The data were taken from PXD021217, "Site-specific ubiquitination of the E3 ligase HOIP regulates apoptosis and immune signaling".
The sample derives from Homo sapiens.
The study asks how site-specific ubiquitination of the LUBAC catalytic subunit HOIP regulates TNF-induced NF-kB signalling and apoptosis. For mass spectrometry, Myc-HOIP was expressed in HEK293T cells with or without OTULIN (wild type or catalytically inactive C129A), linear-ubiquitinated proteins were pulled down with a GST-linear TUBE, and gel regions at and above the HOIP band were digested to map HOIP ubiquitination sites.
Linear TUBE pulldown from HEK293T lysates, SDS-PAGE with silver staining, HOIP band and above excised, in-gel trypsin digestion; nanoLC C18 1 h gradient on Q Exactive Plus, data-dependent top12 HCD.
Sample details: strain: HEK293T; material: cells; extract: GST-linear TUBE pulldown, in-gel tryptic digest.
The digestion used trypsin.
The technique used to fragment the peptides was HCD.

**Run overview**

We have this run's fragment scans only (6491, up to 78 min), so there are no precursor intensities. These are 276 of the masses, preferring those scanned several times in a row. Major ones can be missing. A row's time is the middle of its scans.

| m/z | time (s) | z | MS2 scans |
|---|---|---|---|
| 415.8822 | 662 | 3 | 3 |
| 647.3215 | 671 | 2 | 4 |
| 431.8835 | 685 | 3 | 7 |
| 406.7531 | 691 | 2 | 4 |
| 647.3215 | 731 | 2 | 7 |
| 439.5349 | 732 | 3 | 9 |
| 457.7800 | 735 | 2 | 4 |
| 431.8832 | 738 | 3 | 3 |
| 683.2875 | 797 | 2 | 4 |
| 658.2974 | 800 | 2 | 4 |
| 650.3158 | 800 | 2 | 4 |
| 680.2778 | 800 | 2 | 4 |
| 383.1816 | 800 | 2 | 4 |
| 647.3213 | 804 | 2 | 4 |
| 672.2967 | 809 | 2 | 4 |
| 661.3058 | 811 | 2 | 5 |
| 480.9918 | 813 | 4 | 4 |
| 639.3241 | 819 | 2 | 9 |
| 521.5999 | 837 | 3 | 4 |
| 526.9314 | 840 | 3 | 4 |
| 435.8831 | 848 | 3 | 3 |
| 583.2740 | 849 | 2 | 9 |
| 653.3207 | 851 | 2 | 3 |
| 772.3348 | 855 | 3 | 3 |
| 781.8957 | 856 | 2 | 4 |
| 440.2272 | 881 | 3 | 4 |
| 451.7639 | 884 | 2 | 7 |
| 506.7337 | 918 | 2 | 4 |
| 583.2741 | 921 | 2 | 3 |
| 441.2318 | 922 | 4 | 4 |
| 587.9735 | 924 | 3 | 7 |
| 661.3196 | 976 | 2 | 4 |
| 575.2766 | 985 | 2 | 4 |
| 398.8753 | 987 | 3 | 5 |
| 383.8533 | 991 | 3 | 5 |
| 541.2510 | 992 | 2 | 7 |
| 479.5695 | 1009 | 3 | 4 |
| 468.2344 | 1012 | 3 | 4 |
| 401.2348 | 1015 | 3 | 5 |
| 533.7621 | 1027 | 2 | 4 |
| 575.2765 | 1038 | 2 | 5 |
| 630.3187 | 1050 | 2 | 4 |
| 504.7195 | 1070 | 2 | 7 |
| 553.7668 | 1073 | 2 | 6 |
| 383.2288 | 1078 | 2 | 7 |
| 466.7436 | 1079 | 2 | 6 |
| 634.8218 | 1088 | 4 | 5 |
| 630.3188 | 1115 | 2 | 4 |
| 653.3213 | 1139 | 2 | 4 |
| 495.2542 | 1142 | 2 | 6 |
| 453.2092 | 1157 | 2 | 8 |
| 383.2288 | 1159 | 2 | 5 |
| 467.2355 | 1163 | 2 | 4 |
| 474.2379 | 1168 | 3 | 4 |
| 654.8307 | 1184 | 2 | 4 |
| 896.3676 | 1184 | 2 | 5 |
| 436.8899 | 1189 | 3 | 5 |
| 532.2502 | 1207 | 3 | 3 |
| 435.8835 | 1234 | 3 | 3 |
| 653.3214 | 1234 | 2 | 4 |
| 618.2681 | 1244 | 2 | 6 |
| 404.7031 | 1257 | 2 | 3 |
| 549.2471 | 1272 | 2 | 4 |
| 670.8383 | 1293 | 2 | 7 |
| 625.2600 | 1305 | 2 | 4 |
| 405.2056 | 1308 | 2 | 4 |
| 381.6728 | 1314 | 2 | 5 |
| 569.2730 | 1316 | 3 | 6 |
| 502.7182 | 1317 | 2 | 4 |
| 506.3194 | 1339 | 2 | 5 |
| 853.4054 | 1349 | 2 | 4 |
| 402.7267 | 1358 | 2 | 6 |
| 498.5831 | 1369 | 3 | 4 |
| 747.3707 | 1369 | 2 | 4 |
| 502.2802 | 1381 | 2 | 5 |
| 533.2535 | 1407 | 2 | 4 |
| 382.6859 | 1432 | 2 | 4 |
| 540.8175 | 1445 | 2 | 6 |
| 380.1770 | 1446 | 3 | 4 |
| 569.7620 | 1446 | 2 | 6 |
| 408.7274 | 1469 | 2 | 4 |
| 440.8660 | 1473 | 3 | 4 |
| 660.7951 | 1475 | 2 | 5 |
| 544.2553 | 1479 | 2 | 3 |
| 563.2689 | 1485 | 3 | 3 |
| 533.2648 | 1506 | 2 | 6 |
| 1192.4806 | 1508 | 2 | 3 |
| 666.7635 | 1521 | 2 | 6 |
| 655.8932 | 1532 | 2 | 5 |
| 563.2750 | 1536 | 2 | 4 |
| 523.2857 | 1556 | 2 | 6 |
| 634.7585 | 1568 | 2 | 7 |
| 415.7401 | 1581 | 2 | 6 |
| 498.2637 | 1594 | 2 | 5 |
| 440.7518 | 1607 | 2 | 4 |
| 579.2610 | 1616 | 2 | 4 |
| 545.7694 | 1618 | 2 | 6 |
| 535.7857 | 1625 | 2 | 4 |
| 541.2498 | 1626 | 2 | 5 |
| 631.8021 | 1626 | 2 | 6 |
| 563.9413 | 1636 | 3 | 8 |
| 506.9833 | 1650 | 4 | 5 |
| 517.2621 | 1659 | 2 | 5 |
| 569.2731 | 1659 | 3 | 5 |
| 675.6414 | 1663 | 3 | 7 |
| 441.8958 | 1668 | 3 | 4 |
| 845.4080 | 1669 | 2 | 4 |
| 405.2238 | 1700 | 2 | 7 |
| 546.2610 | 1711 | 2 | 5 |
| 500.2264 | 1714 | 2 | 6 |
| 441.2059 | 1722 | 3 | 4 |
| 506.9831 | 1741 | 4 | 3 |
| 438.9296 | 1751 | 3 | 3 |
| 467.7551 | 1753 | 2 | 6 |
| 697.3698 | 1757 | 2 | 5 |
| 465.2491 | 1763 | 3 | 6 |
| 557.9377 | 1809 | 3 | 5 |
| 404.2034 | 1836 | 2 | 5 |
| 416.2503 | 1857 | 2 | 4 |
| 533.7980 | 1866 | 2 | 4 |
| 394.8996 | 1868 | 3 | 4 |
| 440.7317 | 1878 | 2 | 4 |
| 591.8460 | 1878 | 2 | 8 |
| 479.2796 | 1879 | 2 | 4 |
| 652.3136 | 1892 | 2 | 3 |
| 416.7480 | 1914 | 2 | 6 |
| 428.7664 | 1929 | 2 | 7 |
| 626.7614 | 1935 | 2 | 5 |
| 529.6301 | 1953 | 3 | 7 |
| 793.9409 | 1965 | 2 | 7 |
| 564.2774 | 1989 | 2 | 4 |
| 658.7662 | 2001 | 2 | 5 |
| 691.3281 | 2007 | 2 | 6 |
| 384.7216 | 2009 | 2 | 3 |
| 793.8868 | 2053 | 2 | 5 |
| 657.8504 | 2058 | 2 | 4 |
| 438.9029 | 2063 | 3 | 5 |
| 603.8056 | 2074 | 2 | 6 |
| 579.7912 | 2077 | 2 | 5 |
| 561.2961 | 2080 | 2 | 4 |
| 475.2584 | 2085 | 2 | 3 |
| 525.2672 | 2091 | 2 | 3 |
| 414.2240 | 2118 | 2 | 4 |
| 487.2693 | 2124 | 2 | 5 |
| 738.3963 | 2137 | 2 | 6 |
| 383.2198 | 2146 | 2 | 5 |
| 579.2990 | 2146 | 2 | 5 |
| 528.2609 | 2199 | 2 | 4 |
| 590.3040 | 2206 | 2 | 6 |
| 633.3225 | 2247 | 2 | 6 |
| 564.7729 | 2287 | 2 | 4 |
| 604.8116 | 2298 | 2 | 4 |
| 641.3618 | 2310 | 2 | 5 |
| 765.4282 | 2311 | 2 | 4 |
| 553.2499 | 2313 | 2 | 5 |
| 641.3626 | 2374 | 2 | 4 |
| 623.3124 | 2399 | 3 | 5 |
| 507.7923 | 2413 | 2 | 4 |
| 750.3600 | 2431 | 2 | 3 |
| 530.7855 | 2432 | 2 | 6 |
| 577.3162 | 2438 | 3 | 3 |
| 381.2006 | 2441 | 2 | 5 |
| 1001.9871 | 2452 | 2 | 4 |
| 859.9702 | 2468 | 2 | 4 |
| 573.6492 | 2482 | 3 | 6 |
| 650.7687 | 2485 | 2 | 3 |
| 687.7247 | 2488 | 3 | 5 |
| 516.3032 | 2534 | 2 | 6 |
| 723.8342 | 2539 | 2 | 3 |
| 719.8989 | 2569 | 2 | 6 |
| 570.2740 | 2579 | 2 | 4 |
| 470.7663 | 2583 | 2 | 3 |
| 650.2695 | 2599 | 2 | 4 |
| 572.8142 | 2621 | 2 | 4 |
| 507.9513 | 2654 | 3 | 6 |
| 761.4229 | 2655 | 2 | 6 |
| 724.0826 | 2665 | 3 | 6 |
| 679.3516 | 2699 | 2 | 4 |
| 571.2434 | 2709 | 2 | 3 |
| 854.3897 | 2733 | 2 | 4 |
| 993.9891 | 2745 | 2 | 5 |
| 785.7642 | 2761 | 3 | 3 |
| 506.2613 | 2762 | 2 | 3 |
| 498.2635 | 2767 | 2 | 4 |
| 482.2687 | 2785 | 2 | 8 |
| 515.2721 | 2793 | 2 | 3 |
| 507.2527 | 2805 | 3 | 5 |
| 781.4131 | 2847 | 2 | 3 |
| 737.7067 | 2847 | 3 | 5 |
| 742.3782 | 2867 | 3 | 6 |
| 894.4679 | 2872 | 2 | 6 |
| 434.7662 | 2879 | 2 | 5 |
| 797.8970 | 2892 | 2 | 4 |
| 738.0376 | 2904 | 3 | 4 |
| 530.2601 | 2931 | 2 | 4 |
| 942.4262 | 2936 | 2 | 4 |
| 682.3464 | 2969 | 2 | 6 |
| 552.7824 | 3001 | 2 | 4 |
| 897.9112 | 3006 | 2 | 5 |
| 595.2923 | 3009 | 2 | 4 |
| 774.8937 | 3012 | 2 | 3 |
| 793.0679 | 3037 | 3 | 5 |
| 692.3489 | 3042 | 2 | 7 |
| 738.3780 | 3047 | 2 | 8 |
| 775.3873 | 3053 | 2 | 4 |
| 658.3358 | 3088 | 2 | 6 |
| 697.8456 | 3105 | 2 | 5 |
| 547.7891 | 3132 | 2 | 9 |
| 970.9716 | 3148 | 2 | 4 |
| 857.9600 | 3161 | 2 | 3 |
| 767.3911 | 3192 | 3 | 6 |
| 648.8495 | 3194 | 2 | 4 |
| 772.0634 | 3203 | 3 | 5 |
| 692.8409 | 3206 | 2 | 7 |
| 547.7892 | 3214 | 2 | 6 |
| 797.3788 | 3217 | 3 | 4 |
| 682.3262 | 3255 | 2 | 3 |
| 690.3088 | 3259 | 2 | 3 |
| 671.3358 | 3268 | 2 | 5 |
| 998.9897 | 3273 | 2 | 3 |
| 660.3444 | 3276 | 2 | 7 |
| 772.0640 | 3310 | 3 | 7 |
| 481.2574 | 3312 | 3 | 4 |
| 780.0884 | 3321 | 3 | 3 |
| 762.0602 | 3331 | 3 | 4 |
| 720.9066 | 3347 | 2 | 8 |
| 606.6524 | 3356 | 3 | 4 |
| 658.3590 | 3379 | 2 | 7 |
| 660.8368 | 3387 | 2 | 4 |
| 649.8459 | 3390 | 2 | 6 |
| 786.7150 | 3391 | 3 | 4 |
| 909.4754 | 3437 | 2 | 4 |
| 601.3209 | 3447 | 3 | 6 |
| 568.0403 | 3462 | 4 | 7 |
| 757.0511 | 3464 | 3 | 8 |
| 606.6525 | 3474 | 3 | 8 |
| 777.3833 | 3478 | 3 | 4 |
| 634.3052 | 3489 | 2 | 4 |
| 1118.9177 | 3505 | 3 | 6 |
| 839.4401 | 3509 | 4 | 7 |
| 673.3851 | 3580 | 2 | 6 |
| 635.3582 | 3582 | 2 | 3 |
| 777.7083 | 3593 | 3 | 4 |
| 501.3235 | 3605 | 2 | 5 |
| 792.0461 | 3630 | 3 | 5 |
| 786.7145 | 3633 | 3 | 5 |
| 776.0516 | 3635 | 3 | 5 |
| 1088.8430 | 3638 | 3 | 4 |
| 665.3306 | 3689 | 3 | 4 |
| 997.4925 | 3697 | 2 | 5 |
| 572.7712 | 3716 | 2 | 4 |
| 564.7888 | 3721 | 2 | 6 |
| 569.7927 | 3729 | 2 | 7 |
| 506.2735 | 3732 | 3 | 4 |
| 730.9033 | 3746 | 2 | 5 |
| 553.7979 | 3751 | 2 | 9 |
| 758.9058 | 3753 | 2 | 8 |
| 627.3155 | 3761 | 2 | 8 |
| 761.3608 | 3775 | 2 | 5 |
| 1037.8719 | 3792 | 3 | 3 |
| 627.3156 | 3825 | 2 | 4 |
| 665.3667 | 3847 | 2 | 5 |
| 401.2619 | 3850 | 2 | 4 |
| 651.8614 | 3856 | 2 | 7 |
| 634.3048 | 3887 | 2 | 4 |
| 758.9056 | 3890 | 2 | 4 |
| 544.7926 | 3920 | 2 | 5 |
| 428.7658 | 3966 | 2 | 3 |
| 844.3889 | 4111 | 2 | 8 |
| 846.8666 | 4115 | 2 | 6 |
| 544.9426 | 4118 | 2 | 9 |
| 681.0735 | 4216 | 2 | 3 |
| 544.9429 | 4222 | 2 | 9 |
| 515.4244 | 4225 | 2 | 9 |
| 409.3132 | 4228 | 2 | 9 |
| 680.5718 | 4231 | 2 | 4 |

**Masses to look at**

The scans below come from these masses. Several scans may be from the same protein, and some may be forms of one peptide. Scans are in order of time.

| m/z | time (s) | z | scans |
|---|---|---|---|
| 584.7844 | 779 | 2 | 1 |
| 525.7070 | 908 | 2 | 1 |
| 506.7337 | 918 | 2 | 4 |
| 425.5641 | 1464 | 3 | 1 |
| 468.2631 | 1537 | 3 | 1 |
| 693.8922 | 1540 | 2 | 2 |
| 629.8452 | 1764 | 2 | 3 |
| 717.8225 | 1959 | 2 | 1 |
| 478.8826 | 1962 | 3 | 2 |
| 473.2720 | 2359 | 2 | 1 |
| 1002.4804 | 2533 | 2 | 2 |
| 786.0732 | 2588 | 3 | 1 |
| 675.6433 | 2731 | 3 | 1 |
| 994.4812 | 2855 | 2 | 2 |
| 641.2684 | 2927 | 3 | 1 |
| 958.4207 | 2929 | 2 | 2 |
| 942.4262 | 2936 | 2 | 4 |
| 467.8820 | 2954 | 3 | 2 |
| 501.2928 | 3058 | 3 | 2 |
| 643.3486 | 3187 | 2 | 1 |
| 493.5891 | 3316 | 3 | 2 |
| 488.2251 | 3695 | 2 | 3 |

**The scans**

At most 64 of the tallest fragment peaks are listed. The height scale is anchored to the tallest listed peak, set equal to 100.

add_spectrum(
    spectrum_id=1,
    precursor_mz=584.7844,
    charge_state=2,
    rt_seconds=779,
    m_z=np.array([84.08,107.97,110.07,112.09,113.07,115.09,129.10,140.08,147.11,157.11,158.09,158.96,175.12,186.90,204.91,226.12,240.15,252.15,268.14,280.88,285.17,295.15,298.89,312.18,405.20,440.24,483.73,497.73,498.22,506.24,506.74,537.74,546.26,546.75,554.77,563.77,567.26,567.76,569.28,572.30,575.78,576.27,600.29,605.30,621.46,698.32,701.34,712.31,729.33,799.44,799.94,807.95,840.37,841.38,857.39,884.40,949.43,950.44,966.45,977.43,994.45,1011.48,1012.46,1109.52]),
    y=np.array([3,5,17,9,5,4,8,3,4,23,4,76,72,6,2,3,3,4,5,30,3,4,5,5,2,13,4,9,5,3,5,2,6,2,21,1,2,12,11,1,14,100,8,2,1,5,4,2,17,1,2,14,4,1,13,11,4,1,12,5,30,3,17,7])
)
Candidate: RQWEEQHR
Assignment confidence: confident, 99%
Matched peaks: parent-NH3^2+ 576.27, y1 175.12, b7 994.45, y1-H2O 157.11, Imm-H 110.07, y7 1012.46, b5 729.33, parent-H2O^2+ 575.78, b6 857.39, y3 440.24, a7 966.45, y4 569.28, y6 884.40, b7^2+ 497.73, Imm-R-NH3 112.09, b4 600.29, y7^2+ 506.74, y2 312.18, y5 698.32, b2-NH3 268.14, b7-NH3 977.43, y7-NH3^2+ 498.22, b6-NH3 840.37, y1-NH3 158.09, a5 701.34, y2-NH3 295.15, b2 285.17, b5-NH3 712.31, a4 572.30

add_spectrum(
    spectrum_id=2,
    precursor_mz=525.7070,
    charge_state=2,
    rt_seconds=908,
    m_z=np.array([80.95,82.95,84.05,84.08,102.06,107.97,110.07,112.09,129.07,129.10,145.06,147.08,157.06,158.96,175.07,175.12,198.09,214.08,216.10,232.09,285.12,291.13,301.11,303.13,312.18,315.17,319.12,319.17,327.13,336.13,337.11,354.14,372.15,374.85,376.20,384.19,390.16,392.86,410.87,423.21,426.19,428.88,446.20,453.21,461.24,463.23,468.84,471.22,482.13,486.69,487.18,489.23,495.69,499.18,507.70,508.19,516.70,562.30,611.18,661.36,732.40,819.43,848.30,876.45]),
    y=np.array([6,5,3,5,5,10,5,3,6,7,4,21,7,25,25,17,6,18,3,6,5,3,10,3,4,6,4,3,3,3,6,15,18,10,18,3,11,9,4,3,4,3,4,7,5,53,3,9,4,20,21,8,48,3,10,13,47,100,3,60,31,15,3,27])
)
Candidate: QWEEQHR, carrying a calcium ion in place of two protons (+37.947 Da) at an undetermined site
Assignment confidence: possible, 40%
Alternatives: something unlisted (possible, 60%)
Matched peaks: parent-H2O^2+ 516.70, y1 175.12, Imm-E 102.06, Imm-H 110.07, y2 312.18, b3 482.13, b4 611.18, Imm-R-NH3 112.09, Imm-E-H2O 84.05, y3-NH3 423.21

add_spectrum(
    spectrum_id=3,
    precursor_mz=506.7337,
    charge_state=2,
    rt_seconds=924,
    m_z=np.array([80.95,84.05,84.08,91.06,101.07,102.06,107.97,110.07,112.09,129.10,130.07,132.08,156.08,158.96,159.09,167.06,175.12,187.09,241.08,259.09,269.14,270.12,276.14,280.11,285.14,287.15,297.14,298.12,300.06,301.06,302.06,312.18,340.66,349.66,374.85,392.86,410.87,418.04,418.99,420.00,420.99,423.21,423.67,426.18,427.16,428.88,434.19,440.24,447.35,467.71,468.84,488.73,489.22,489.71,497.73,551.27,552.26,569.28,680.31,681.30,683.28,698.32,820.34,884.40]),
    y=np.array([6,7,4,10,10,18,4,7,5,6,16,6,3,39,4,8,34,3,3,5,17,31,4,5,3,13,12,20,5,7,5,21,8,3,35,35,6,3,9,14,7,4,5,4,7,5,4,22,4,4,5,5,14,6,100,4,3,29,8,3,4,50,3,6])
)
Against scan 1, this peptide measures about 156.10 Da lighter. Recurring here: scan 1's y1, y2, y3, y4, y5 and y6.
Candidate: QWEEQHR
Assignment confidence: confident, 99%
Matched peaks: parent-H2O^2+ 497.73, y5 698.32, y1 175.12, y4 569.28, y3 440.24, y2 312.18, b2-NH3 298.12, Imm-E 102.06, a2 287.15, b2-H2O 297.14, a1 101.07, y5-H2O 680.31, y5-H2O^2+ 340.66, Imm-H 110.07, Imm-E-H2O 84.05, b3-NH3 427.16, y6 884.40, internal-EE 259.09, Imm-R-NH3 112.09, y3-NH3 423.21, Imm-W 159.09, y4-H2O 551.27, b3-H2O 426.18, y6-NH3^2+ 434.19, y4-H2O^2+ 276.14, b5-H2O 683.28, y5-NH3 681.30, y5^2+ 349.66, internal-EE-H2O 241.08, b6-H2O 820.34, y4^2+ 285.14

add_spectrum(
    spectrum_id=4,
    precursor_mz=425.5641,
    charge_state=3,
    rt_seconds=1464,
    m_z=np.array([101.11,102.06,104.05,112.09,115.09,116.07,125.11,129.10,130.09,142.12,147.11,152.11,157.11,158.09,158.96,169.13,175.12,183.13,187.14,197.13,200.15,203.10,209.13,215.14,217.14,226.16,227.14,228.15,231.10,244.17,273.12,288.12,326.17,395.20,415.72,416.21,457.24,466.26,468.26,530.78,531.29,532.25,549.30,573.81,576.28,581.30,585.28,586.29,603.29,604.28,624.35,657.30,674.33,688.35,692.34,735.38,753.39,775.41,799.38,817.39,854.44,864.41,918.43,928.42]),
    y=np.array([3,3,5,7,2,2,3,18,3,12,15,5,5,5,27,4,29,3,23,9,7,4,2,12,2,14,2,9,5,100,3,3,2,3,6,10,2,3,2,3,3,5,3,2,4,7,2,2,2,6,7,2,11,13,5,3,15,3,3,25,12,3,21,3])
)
Candidate: LTEGVLM(ox)RDPK
Assignment confidence: confident, 99%
Matched peaks: y2 244.17, a2 187.14, y1-H2O 129.10, y1 147.11, y2-H2O 226.16, b2 215.14, b2-H2O 197.13, y10^2+ 581.30, Imm-R-NH3 112.09, internal-LM(ox)RD 532.25, Imm-M 104.05, internal-TEG 288.12, y1-NH3 130.09, Imm-K 101.11, y9^2+ 530.78, Imm-E 102.06, y6 775.41, y8^2+ 466.26, y2-NH3 227.14, b3-H2O 326.17

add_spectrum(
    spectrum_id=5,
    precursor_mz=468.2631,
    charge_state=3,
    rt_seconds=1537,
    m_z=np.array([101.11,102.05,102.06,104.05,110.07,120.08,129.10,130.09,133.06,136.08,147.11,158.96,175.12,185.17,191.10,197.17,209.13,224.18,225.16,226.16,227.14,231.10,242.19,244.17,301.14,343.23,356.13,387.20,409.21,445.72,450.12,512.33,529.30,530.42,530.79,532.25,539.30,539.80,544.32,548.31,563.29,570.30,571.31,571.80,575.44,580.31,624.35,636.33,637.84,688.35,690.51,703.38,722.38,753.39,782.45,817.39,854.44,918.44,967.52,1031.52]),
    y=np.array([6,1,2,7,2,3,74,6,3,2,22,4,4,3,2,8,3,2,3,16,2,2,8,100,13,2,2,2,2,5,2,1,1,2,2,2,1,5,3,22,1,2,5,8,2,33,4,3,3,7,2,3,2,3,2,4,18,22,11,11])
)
Relative to scan 4, this peptide measures about 128.10 Da heavier. Shared peaks include that scan's y1 and y2. Shifted by that mass: scan 4's b2 to 343.23 (b3 here).
Candidate: KLTEGVLM(ox)RDPK
Assignment confidence: confident, 99%
Matched peaks: y2 244.17, y1-H2O 129.10, b10^2+ 580.31, y1 147.11, y2-H2O 226.16, b2 242.19, b10-NH3^2+ 571.80, Imm-M 104.05, y1-NH3 130.09, a1 101.11, b10-H2O^2+ 571.31, b2-NH3 225.16, y11^2+ 637.84, b2-H2O 224.18, Imm-E 102.06, y2-NH3 227.14, b3 343.23, internal-TE 231.10, internal-LM(ox)RD 532.25, b5 529.30

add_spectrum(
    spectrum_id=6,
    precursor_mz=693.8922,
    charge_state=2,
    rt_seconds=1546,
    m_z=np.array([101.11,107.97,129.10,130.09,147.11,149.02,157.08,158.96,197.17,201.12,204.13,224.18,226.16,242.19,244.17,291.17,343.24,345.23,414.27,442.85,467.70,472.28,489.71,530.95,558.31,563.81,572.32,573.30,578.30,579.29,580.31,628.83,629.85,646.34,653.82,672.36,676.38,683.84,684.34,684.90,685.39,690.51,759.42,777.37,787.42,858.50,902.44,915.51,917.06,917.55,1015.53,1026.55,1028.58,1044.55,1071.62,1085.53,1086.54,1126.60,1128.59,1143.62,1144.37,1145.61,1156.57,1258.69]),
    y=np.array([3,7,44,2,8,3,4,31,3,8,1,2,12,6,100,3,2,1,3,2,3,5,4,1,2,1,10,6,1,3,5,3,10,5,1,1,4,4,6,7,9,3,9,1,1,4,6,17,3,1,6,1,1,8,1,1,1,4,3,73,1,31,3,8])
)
Compared with scan 5, this peptide measures about 16.00 Da lighter. Recurring here: that scan's b2, b3, y1 and y2. Moved by the same mass, divided by the ion's charge: that scan's b10^2+ to 572.32, y11^2+ to 629.85.
Candidate: KLTEGVLMRDPK
Assignment confidence: confident, 99%
Matched peaks: y2 244.17, b10 1143.62, y1-H2O 129.10, y10 1145.61, y8 915.51, y2-H2O 226.16, y11^2+ 629.85, b10^2+ 572.32, parent-NH3^2+ 685.39, y6 759.42, y11 1258.69, y9 1044.55, y1 147.11, y10^2+ 573.30, b2 242.19, y5 646.34, b4 472.28, b10-NH3 1126.60, y7 858.50, a1 101.11, y10-NH3 1128.59, b2-H2O 224.18, b3 343.24, y1-NH3 130.09, b10-NH3^2+ 563.81, y9-H2O 1026.55, b9 1028.58

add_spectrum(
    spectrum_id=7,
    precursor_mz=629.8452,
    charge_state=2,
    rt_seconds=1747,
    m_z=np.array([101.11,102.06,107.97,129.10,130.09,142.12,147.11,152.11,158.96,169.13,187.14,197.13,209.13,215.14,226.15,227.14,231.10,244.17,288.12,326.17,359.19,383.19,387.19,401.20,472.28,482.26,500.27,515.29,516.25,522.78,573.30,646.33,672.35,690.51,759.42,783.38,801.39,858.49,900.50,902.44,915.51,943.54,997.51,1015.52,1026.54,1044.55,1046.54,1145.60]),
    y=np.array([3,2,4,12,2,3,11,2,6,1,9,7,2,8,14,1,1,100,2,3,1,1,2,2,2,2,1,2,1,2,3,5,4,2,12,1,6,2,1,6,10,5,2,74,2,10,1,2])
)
Compared with scan 4, the neutral mass is about 15.99 Da lighter. Shared peaks include scan 4's b2, y1 and y2. Shifted by that mass, divided by the ion's charge: scan 4's y6 to 759.42, y9^2+ to 522.78, y10^2+ to 573.30.
Candidate: LTEGVLMRDPK
Assignment confidence: confident, 99%
Matched peaks: y2 244.17, b9 1015.52, y2-H2O 226.15, y1-H2O 129.10, y6 759.42, y1 147.11, y9 1044.55, y8 915.51, a2 187.14, b2 215.14, b2-H2O 197.13, y5 646.33, Imm-K 101.11, b3-H2O 326.17, y10^2+ 573.30, y1-NH3 130.09, y7 858.49, y10 1145.60, a5 472.28, Imm-E 102.06, b9-H2O 997.51, y9^2+ 522.78, y4 515.29, b5-H2O 482.26, internal-TEG 288.12, y9-H2O 1026.54, internal-TEGV 387.19, b8 900.50, y3 359.19, internal-TE 231.10, b5 500.27, y2-NH3 227.14, b4-H2O 383.19

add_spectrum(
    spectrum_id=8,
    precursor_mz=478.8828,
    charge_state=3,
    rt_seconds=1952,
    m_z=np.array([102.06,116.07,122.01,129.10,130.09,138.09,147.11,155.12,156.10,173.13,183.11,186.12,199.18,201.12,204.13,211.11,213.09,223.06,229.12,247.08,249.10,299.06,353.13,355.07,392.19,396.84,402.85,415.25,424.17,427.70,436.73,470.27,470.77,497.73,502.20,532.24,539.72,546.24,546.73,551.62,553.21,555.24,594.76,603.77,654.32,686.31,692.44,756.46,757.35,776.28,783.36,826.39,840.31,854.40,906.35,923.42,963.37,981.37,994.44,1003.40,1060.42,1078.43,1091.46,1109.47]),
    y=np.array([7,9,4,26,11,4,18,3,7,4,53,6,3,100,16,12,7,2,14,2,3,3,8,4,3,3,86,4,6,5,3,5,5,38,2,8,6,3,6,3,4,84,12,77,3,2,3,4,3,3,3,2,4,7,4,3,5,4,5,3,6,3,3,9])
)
Candidate: EVPN[+0.9840]GLRDEAC[+45.9877]GK
Assignment confidence: probable, 90%
Matched peaks: a2 201.12, y11^3+ 402.85, y10^2+ 555.24, y11^2+ 603.77, y9^2+ 497.73, y1-H2O 129.10, y1 147.11, y2 204.13, b2 229.12, b2-H2O 211.11, y11-H2O^2+ 594.76, y1-NH3 130.09, y10 1109.47, y3 353.13, internal-PN[+0.9840] 213.09, a1 102.06, y4 424.17, y2-H2O 186.12, y10-NH3^2+ 546.73, y9 994.44, y5 553.21, internal-PN[+0.9840]GLRD 654.32, y10-H2O 1091.46, y10-H2O^2+ 546.24

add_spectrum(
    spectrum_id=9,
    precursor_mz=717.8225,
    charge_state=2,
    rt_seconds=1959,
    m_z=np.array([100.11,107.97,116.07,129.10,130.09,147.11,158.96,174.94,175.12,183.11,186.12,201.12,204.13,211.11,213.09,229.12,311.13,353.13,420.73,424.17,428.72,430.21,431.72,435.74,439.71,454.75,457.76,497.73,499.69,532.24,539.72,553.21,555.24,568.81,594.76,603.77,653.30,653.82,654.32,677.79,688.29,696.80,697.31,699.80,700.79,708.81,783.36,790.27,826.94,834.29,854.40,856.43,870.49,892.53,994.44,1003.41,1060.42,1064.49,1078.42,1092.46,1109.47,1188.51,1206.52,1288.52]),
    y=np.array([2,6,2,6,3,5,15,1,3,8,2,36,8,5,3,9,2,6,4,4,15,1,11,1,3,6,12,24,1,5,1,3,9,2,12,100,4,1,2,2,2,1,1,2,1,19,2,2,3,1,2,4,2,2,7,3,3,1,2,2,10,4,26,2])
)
Same neutral mass as scan 8, in a different charge state and at about the same time. The peaks in common include scan 8's y3, y4, y5, y9, y9^2+, y10, y10^2+ and y11^2+.
Candidate: EVPN[+0.9840]GLRDEAC[+45.9877]GK
Assignment confidence: probable, 90%
Matched peaks: y11^2+ 603.77, a2 201.12, y11 1206.52, y9^2+ 497.73, parent-H2O^2+ 708.81, y11-H2O^2+ 594.76, y10 1109.47, b2 229.12, y10^2+ 555.24, y2 204.13, y9 994.44, y1-H2O 129.10, y3 353.13, b2-H2O 211.11, y1 147.11, y11-H2O 1188.51, y4 424.17, y12^2+ 653.30, y5 553.21, internal-PN[+0.9840] 213.09, y1-NH3 130.09, internal-PN[+0.9840]GLRD 654.32, y2-H2O 186.12

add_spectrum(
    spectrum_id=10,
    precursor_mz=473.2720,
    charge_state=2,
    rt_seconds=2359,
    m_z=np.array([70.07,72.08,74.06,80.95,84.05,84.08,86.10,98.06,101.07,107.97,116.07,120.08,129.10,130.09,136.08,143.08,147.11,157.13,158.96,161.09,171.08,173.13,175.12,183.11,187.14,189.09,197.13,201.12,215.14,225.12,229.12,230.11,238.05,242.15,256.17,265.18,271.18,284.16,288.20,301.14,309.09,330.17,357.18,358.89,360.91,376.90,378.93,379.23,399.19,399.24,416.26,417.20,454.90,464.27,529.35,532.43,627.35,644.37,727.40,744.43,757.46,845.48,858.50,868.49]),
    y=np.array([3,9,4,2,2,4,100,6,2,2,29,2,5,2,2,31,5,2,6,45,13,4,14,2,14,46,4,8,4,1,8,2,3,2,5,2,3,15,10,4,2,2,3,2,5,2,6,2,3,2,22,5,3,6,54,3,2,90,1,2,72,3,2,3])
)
Candidate: STLDIQLR
Assignment confidence: confident, 99%
Matched peaks: Imm-L/I 86.10, y5 644.37, y6 757.46, y4 529.35, b2 189.09, a2 161.09, y3 416.26, b3-H2O 284.16, y1 175.12, internal-TL-CO 187.14, b2-H2O 171.08, y2 288.20, internal-LD 229.12, internal-LD-CO 201.12, parent-H2O^2+ 464.27, b4 417.20, internal-TL 215.14, internal-TL-H2O 197.13, Imm-T 74.06, b4-H2O 399.19, y2-NH3 271.18, internal-DIQ 357.18, y6^2+ 379.23, Imm-Q 101.07, y4^2+ 265.18, internal-TLD 330.17, Imm-Q-NH3 84.05, y5-NH3 627.35, y3-NH3 399.24, y7 858.50, internal-IQ 242.15

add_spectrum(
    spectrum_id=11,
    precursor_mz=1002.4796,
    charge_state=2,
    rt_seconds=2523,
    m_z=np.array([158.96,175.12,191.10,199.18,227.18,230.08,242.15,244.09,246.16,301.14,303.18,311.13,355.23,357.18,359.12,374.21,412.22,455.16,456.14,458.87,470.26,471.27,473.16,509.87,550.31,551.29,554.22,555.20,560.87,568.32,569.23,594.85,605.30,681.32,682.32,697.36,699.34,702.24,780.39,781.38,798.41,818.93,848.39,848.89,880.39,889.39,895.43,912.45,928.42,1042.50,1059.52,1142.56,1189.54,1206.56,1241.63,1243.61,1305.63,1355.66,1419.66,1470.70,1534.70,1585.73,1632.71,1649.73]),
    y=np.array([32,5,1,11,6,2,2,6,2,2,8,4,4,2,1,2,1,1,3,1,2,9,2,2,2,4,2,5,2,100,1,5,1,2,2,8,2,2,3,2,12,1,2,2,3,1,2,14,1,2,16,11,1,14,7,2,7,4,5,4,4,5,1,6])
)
Candidate: LLQDN(deam)NVM(ox)FNTEPPAGAR
Assignment confidence: probable, 90%
Alternatives: LLQDNN(deam)VM(ox)FNTEPPAGAR (unlikely, 10%)
The peaks do not settle the modification site.
Matched peaks for the leading candidate: y6 568.32, y10 1059.52, b10 1206.56, y9 912.45, b7 798.41, a2 199.18, y11-CH4SO 1142.56, y5 471.27, y3 303.18, y7 697.36, y12-CH4SO 1241.63, y12 1305.63, b2 227.18, y15 1649.73, internal-QD 244.09, y13 1419.66, y15-CH4SO 1585.73, y1 175.12, y14-CH4SO 1470.70, y14 1534.70, y6-NH3 551.29, b3 355.23, b7-H2O 780.39, y16-H2O^2+ 880.39, b4 470.26, internal-LQ 242.15, b7-NH3 781.38, y2 246.16, b6 699.34, internal-QDN(deam)N 473.16, y10-NH3 1042.50, y4 374.21, y9-NH3 895.43, internal-LQD 357.18, internal-N(deam)N 230.08, b6-H2O 681.32, internal-QDN(deam) 359.12, y15-NH3 1632.71, y16^2+ 889.39

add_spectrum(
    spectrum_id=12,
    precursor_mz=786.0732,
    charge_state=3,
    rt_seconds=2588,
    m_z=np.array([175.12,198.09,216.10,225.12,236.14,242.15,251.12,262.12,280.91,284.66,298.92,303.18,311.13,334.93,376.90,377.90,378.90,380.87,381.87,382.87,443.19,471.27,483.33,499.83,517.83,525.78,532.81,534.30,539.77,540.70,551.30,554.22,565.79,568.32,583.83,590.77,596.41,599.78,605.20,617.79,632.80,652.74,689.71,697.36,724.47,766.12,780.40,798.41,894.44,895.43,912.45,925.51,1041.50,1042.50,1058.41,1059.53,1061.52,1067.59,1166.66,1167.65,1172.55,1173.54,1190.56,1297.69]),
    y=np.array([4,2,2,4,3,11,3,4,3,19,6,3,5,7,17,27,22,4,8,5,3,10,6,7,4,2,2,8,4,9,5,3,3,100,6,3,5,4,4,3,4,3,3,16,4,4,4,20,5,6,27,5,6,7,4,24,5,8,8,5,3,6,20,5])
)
Against scan 11, this peptide measures about 352.25 Da heavier. The peaks in common include scan 11's y1, y3, y5, y6, y7, y9 and y10.
Candidate: LQKLLQDNNVMFNTEPPAGAR
Assignment confidence: confident, 99%
Matched peaks: y6 568.32, y9 912.45, y10 1059.53, y11 1190.56, y8 798.41, y6^2+ 284.66, y7 697.36, b2 242.15, y5 471.27, b9^2+ 534.30, b10 1166.66, b9 1067.59, y10-NH3 1042.50, b4 483.33, y9-NH3 895.43, y11-NH3 1173.54, b10^2+ 583.83, y10-H2O 1041.50, b5 596.41, b11 1297.69, y9-H2O 894.44, y6-NH3 551.30, internal-FN 262.12, parent-NH3^3+ 780.40, b6 724.47, b2-NH3 225.12, y1 175.12, y5^2+ 236.14, y11-H2O 1172.55, internal-DNNV 443.19, y3 303.18, internal-NT 216.10, internal-NT-H2O 198.09, b9-NH3^2+ 525.78

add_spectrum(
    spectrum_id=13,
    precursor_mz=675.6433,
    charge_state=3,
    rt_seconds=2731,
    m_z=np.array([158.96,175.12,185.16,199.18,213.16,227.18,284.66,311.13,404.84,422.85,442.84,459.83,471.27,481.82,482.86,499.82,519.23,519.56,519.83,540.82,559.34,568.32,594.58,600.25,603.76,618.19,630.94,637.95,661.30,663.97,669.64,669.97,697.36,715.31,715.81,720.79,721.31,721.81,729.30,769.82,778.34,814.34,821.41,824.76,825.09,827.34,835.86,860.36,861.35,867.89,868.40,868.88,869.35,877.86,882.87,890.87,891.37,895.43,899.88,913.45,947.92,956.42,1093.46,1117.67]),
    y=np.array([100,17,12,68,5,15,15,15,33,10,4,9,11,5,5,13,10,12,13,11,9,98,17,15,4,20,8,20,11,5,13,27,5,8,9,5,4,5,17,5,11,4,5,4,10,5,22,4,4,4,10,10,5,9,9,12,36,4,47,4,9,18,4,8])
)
Candidate: LLQDNNVMFNTEPPAGAR with a calcium ion in place of two protons (+37.947 Da) (unlocalised)
Assignment confidence: possible, 40%
Alternatives: something unlisted (possible, 60%)
Matched peaks: y6 568.32, a2 199.18, y16^2+ 899.88, y16-NH3^2+ 891.37, parent-NH3^3+ 669.97, y15^2+ 835.86, y17^3+ 637.95, y17^2+ 956.42, y1 175.12, b2 227.18, y6^2+ 284.66, y16^3+ 600.25, parent-H2O^3+ 669.64, y16-H2O^2+ 890.87, y5 471.27, y14^2+ 778.34, y17-NH3^2+ 947.92, y15-NH3^2+ 827.34, y13^2+ M+1 721.81, y14-NH3^2+ 769.82, y13^2+ 721.31

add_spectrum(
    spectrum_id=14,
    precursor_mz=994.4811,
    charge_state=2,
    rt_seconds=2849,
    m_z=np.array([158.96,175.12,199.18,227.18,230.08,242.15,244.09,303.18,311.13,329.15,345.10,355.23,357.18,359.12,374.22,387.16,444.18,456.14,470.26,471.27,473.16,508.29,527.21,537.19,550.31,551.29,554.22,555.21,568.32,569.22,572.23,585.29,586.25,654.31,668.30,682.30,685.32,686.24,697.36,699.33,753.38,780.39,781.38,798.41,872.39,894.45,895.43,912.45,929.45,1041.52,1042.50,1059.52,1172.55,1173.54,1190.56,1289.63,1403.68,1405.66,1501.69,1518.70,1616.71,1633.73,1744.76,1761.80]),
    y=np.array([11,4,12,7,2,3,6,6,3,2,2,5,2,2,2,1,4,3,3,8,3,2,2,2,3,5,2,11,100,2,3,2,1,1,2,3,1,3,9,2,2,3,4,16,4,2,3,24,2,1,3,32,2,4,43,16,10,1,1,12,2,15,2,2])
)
Compared with scan 11, the neutral mass is about 16.00 Da lighter. Recurring here: scan 11's y1, y3, y4, y5, y6, y7, y9 and y10. Moved by the same mass: that scan's b10 to 1190.56, y12 to 1289.63, y13 to 1403.68, y14 to 1518.70, y15 to 1633.73.
Candidate: LLQDN(deam)NVMFNTEPPAGAR
Assignment confidence: confident, 99%
Matched peaks: y6 568.32, b10 1190.56, y10 1059.52, y9 912.45, y12 1289.63, b7 798.41, y15 1633.73, a2 199.18, y14 1518.70, y13 1403.68, y7 697.36, y5 471.27, b2 227.18, y3 303.18, internal-QD 244.09, y6-NH3 551.29, b3 355.23, b7-NH3 781.38, y16-H2O^2+ 872.39, y1 175.12, internal-DN(deam)NV 444.18, b4 470.26, b6-NH3 682.30, internal-QDN(deam)N 473.16, y10-NH3 1042.50, y9-NH3 895.43, b7-H2O 780.39, internal-LQ 242.15, b6 699.33, internal-LQD 357.18, y16-NH3 1744.76, y15-NH3 1616.71, internal-QDN(deam) 359.12, b10-H2O 1172.55, b8 929.45, internal-DN(deam)N 345.10, internal-N(deam)N 230.08, y16 1761.80, y4 374.22, internal-N(deam)NV 329.15, b5 585.29, y9-H2O 894.45, y10-H2O 1041.52

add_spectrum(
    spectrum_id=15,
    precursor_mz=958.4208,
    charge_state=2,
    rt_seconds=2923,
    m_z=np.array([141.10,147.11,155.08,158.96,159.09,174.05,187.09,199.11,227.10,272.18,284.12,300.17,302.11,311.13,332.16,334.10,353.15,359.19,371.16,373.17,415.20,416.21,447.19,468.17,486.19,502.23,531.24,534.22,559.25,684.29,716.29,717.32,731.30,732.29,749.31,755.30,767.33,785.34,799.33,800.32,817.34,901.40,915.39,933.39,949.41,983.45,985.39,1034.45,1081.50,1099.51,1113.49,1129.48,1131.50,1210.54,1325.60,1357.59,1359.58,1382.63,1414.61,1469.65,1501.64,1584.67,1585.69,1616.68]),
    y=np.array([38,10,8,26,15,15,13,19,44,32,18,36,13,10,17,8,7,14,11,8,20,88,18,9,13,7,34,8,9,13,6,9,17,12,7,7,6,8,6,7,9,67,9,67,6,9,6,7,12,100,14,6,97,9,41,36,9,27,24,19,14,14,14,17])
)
Candidate: LWDSGPEPTPSW(diox)DGPDK
Assignment confidence: probable, 85%
Alternatives: something unlisted (unlikely, 15%)
Matched peaks: y10 1131.50, y4 416.21, y8 933.39, internal-PE 227.10, y12 1357.59, b2 300.17, y5 531.24, a2 272.18, y13 1414.61, b3 415.20, internal-PT 199.11, internal-GPE 284.12, y6-H2O 731.30, y15 1616.68, Imm-W 159.09, y3 359.19, y10-H2O 1113.49, y14 1501.64, internal-WD 302.11, internal-SGPE 371.16, y1 147.11, y8-H2O 915.39, b5 559.25, b9 983.45, internal-W(diox)D 334.10, internal-GP 155.08, b7 785.34, y9 1034.45, b4 502.23, y15-NH3^2+ 800.32, y6 749.31, b7-H2O 767.33, internal-PTPSW(diox)D 716.29, parent-H2O^2+ 949.41

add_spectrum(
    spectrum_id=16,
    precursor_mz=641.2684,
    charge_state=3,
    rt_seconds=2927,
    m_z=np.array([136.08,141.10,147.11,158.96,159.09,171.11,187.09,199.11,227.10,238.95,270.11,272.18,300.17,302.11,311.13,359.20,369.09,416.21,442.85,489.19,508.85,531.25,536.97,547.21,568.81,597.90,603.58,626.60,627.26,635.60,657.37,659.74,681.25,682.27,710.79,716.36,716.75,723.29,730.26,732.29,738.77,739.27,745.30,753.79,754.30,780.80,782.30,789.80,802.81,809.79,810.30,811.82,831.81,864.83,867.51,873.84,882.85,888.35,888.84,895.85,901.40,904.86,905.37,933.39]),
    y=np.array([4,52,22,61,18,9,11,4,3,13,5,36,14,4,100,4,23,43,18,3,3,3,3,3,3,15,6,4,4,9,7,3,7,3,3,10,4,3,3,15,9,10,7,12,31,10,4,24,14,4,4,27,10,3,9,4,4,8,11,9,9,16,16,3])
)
Relative to scan 15, this peptide measures about 5.96 Da heavier. Recurring here: that scan's b2, y1, y3, y4 and y5.
Candidate: LWDSGPEPTPSWDGPDK + a calcium ion in place of two protons (+37.947 Da) (site open)
Assignment confidence: probable, 90%
Matched peaks: y4 416.21, a2 272.18, y14^2+ 754.30, y15^2+ 811.82, y1 147.11, Imm-W 159.09, y16^2+ 904.86, b2 300.17, y15-H2O^2+ 802.81, y16-H2O^2+ 895.85, y8 901.40, parent-NH3^3+ 635.60, y14-H2O^2+ 745.30, y16^3+ 603.58, internal-DGP 270.11, y3 359.20, y13^2+ 710.79, y5 531.25, y12^2+ 682.27

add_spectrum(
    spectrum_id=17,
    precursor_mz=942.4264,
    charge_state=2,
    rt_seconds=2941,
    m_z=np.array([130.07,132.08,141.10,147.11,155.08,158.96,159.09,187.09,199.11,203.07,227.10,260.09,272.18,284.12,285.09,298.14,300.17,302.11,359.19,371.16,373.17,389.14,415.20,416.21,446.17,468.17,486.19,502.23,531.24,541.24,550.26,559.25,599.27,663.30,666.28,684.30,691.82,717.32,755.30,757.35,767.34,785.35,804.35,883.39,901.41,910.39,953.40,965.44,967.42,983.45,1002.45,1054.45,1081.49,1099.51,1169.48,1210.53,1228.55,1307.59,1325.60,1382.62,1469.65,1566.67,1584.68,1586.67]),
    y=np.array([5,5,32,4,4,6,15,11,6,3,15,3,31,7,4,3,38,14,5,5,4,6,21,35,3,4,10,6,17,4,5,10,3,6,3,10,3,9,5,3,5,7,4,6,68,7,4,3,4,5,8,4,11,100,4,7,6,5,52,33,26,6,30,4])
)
Against scan 15, this peptide measures about 31.99 Da lighter. The peaks in common include scan 15's b4, b5, b7, b9, y1, y3, y4 and y5. Shifted by that mass: scan 15's y6 to 717.32, y8 to 901.41, y9 to 1002.45, y10 to 1099.51, y12 to 1325.60.
Candidate: LWDSGPEPTPSWDGPDK
Assignment confidence: confident, 99%
Matched peaks: y10 1099.51, y8 901.41, y12 1325.60, b2 300.17, y4 416.21, y13 1382.62, a2 272.18, y15 1584.68, y14 1469.65, b3 415.20, y5 531.24, internal-PE 227.10, Imm-W 159.09, internal-WD 302.11, y10-H2O 1081.49, internal-PTPSWD 684.30, b5 559.25, y6 717.32, y9 1002.45, b7 785.35, internal-GPE 284.12, y11-H2O 1210.53, internal-PT 199.11, b4 502.23, internal-WDS 389.14, y12^2+ 663.30, y8-H2O 883.39, y15-H2O 1566.67, y11 1228.55, y10^2+ 550.26, b9 983.45, y12-H2O 1307.59, y3 359.19, b7-H2O 767.34, b5-H2O 541.24, y7 804.35, y1 147.11, internal-GP 155.08, b9-H2O 965.44, y13^2+ 691.82, internal-WDSG 446.17, internal-DS 203.07, a7 757.35, internal-DSG 260.09

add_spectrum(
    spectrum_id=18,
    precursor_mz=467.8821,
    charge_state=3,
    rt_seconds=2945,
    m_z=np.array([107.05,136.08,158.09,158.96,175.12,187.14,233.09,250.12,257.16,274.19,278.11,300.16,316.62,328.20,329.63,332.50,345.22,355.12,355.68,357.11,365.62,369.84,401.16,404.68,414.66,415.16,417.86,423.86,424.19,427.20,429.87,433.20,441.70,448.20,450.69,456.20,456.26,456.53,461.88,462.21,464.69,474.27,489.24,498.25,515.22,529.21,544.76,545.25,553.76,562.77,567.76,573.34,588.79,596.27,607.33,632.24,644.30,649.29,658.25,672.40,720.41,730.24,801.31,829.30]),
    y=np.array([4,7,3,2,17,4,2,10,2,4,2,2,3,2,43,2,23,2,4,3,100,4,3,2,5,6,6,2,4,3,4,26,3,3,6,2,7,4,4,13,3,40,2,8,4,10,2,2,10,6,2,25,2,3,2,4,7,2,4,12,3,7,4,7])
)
Candidate: NYELGDVVEAVR + a calcium ion in place of two protons (+37.947 Da) (site open)
Assignment confidence: probable, 90%
Matched peaks: y4 474.27, y5 573.34, y3 345.22, y1 175.12, parent-NH3^3+ 462.21, y6 672.40, y10-H2O^2+ 553.76, a2 250.12, y9^2+ 498.25, b6 730.24, Imm-Y 136.08, b7 829.30, y4-H2O 456.26, y11^2+ 644.30, y10^2+ 562.77, parent-H2O^3+ 461.88, a7 801.31, y11^3+ 429.87, y2 274.19, y8^2+ 441.70, y1-NH3 158.09, y2-NH3 257.16, y9-H2O^2+ 489.24, y3-NH3 328.20, b2 278.11, internal-ELG 300.16, y7-NH3^2+ 404.68, y9^3+ 332.50

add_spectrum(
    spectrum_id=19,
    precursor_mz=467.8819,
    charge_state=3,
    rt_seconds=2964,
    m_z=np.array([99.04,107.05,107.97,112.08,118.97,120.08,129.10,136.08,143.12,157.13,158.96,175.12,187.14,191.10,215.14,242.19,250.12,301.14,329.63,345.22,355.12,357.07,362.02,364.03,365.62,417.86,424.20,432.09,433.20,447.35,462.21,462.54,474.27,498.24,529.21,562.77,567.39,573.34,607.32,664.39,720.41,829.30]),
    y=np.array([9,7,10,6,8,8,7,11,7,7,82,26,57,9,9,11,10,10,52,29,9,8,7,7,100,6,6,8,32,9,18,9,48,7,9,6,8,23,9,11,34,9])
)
Same precursor as scan 18 and at about the same time. Recurring here: that scan's b7, y1, y3, y4, y5, y9^2+ and y10^2+.
Candidate: NYELGDVVEAVR with a calcium ion in place of two protons (+37.947 Da) (unlocalised)
Assignment confidence: probable, 90%
Matched peaks: y4 474.27, y3 345.22, y1 175.12, y5 573.34, parent-NH3^3+ 462.21, Imm-Y 136.08, a2 250.12, b7 829.30, y9^2+ 498.24, y10^2+ 562.77

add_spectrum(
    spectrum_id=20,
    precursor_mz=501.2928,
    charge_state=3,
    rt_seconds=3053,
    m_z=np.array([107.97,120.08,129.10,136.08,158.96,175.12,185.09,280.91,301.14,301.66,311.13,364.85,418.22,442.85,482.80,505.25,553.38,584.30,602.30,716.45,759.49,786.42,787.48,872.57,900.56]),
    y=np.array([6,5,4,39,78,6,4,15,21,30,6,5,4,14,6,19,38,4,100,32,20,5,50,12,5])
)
Candidate: RLLAVYALPSWGR
Assignment confidence: confident, 99%
Matched peaks: y5 602.30, b7 787.48, Imm-Y 136.08, b5 553.38, b6 716.45, y5^2+ 301.66, a7 759.49, y4 505.25, a8 872.57, y1 175.12, y7 786.42, b8 900.56, y5-H2O 584.30, y3 418.22, internal-PS 185.09

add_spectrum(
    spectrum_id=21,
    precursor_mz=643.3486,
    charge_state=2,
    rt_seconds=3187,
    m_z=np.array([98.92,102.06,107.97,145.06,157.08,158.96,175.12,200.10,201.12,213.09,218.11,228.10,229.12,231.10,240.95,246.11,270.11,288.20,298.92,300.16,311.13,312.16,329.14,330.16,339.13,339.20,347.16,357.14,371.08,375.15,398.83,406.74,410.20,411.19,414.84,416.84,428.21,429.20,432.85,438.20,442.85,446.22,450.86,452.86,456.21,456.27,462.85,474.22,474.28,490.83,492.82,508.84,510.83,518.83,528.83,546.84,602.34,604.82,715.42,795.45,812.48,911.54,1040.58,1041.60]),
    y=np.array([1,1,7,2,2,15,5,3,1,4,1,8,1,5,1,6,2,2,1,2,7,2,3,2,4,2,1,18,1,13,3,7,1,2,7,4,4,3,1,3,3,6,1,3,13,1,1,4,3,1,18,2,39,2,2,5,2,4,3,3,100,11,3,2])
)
Candidate: SGTEVPLQWLR
Assignment confidence: confident, 99%
Matched peaks: y6 812.48, b4-H2O 357.14, b4 375.15, b5-H2O 456.21, y7 911.54, b3-H2O 228.10, y6^2+ 406.74, b3 246.11, a5 446.22, internal-TE 231.10, y1 175.12, internal-TE-H2O 213.09, b5 474.22, y8 1040.58, y3 474.28, y6-NH3 795.45, y5 715.42, y4 602.34, internal-PLQ 339.20, b2 145.06, internal-TEV 330.16, y2 288.20, internal-TEV-H2O 312.16, internal-EV 229.12, a4 347.16, internal-EV-CO 201.12, Imm-E 102.06, a3 218.11, y7^2+ 456.27

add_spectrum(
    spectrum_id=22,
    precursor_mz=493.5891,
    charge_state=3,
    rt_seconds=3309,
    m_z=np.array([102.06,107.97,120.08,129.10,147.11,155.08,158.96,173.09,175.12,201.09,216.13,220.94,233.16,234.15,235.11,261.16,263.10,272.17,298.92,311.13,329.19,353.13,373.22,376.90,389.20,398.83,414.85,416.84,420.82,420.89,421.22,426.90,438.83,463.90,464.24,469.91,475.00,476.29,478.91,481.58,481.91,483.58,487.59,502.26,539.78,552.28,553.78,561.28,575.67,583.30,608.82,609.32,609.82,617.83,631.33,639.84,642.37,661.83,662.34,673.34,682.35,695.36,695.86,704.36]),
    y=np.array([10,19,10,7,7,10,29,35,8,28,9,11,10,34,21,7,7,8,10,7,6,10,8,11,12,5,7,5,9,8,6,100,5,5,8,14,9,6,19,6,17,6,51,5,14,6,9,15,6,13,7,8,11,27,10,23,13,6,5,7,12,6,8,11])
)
Candidate: AELALSLLQETPR + a calcium ion in place of two protons (+37.947 Da) (site open)
Assignment confidence: probable, 90%
Matched peaks: y11^3+ 426.90, parent-H2O^3+ 487.59, a2 173.09, b2 201.09, y11^2+ 639.84, y12^3+ 469.91, y10^2+ 583.30, y10^3+ 389.20, y12^2+ 704.36, Imm-E 102.06, y11-NH3^2+ 631.33, y1 175.12, y3 373.22, y12-NH3^2+ 695.86, y2 272.17, y12-H2O^2+ 695.36

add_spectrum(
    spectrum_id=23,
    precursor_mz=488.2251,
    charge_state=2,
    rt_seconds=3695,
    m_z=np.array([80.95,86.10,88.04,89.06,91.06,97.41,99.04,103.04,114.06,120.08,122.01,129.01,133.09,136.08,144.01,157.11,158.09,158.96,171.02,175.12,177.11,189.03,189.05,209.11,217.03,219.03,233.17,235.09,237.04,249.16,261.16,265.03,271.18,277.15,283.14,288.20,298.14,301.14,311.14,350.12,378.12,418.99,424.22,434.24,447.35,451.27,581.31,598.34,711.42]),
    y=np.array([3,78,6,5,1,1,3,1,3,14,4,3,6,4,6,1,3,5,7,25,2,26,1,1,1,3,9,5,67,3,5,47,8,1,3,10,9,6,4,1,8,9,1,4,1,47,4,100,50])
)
Candidate: DC[+45.9877]LFYLR
Assignment confidence: probable, 90%
Matched peaks: y4 598.34, Imm-L/I 86.10, a2 237.04, y5 711.42, y3 451.27, b2 265.03, y1 175.12, Imm-F 120.08, y2 288.20, internal-LF-CO 233.17, b3 378.12, y2-NH3 271.18, a1 88.04, internal-LF 261.16, y3-NH3 434.24, internal-FY 311.14, Imm-Y 136.08, y4-NH3 581.31, internal-FY-CO 283.14, y1-NH3 158.09, internal-YL-CO 249.16, internal-LFY 424.22, internal-YL 277.15, a3 350.12, y1-H2O 157.11

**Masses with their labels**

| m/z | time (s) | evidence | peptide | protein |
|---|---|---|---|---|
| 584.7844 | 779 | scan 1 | RQWEEQHR | RNF31 |
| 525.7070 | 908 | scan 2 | QWEEQHR, carrying a calcium ion in place of two protons (+37.947 Da) at an undetermined site (only a guess) | RNF31, if the peptide is right |
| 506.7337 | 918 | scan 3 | QWEEQHR | RNF31 |
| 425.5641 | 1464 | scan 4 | LTEGVLM(ox)RDPK | RNF31 |
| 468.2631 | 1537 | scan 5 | KLTEGVLM(ox)RDPK | RNF31 |
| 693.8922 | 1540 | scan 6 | KLTEGVLMRDPK | RNF31 |
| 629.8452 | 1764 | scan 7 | LTEGVLMRDPK | RNF31 |
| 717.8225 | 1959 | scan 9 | EVPN[+0.9840]GLRDEAC[+45.9877]GK | RNF31 |
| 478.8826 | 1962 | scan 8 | EVPN[+0.9840]GLRDEAC[+45.9877]GK | RNF31 |
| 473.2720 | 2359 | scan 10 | STLDIQLR | RNF31 |
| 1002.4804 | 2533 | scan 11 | LLQDN(deam)NVM(ox)FNTEPPAGAR (site uncertain) | RNF31 |
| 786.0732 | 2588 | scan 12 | LQKLLQDNNVMFNTEPPAGAR | RNF31 |
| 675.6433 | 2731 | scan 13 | LLQDNNVMFNTEPPAGAR with a calcium ion in place of two protons (+37.947 Da) (unlocalised) (only a guess) | RNF31, if the peptide is right |
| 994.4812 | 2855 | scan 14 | LLQDN(deam)NVMFNTEPPAGAR | RNF31 |
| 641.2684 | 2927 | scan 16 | LWDSGPEPTPSWDGPDK and a calcium ion in place of two protons (+37.947 Da), position not fixed by the fragments | RNF31 |
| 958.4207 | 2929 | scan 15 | LWDSGPEPTPSW(diox)DGPDK | RNF31 |
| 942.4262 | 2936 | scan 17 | LWDSGPEPTPSWDGPDK | RNF31 |
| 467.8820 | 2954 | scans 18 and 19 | NYELGDVVEAVR and a calcium ion in place of two protons (+37.947 Da), position not fixed by the fragments | RNF31 |
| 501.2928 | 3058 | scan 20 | RLLAVYALPSWGR | RNF31 |
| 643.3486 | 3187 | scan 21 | SGTEVPLQWLR | RNF31 |
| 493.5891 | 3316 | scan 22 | AELALSLLQETPR with a calcium ion in place of two protons (+37.947 Da); the site is not settled | RNF31 |
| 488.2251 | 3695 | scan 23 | DC[+45.9877]LFYLR | RNF31 |

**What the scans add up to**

- Scans 1, 3, 4, 5, 6, 7, 8, 9, 10, 11, 12, 14, 15, 16, 17, 18, 19, 20, 21, 22 and 23: 14 peptides of E3 ubiquitin-protein ligase RNF31 (RNF31, Q96EP0). These scans cover residues 515-525, 624-640, 646-683, 763-770, 784-795, 830-837, 929-935, 942-962 and 976-988 of its 1072 residues. Scans 2 and 13 may belong here too.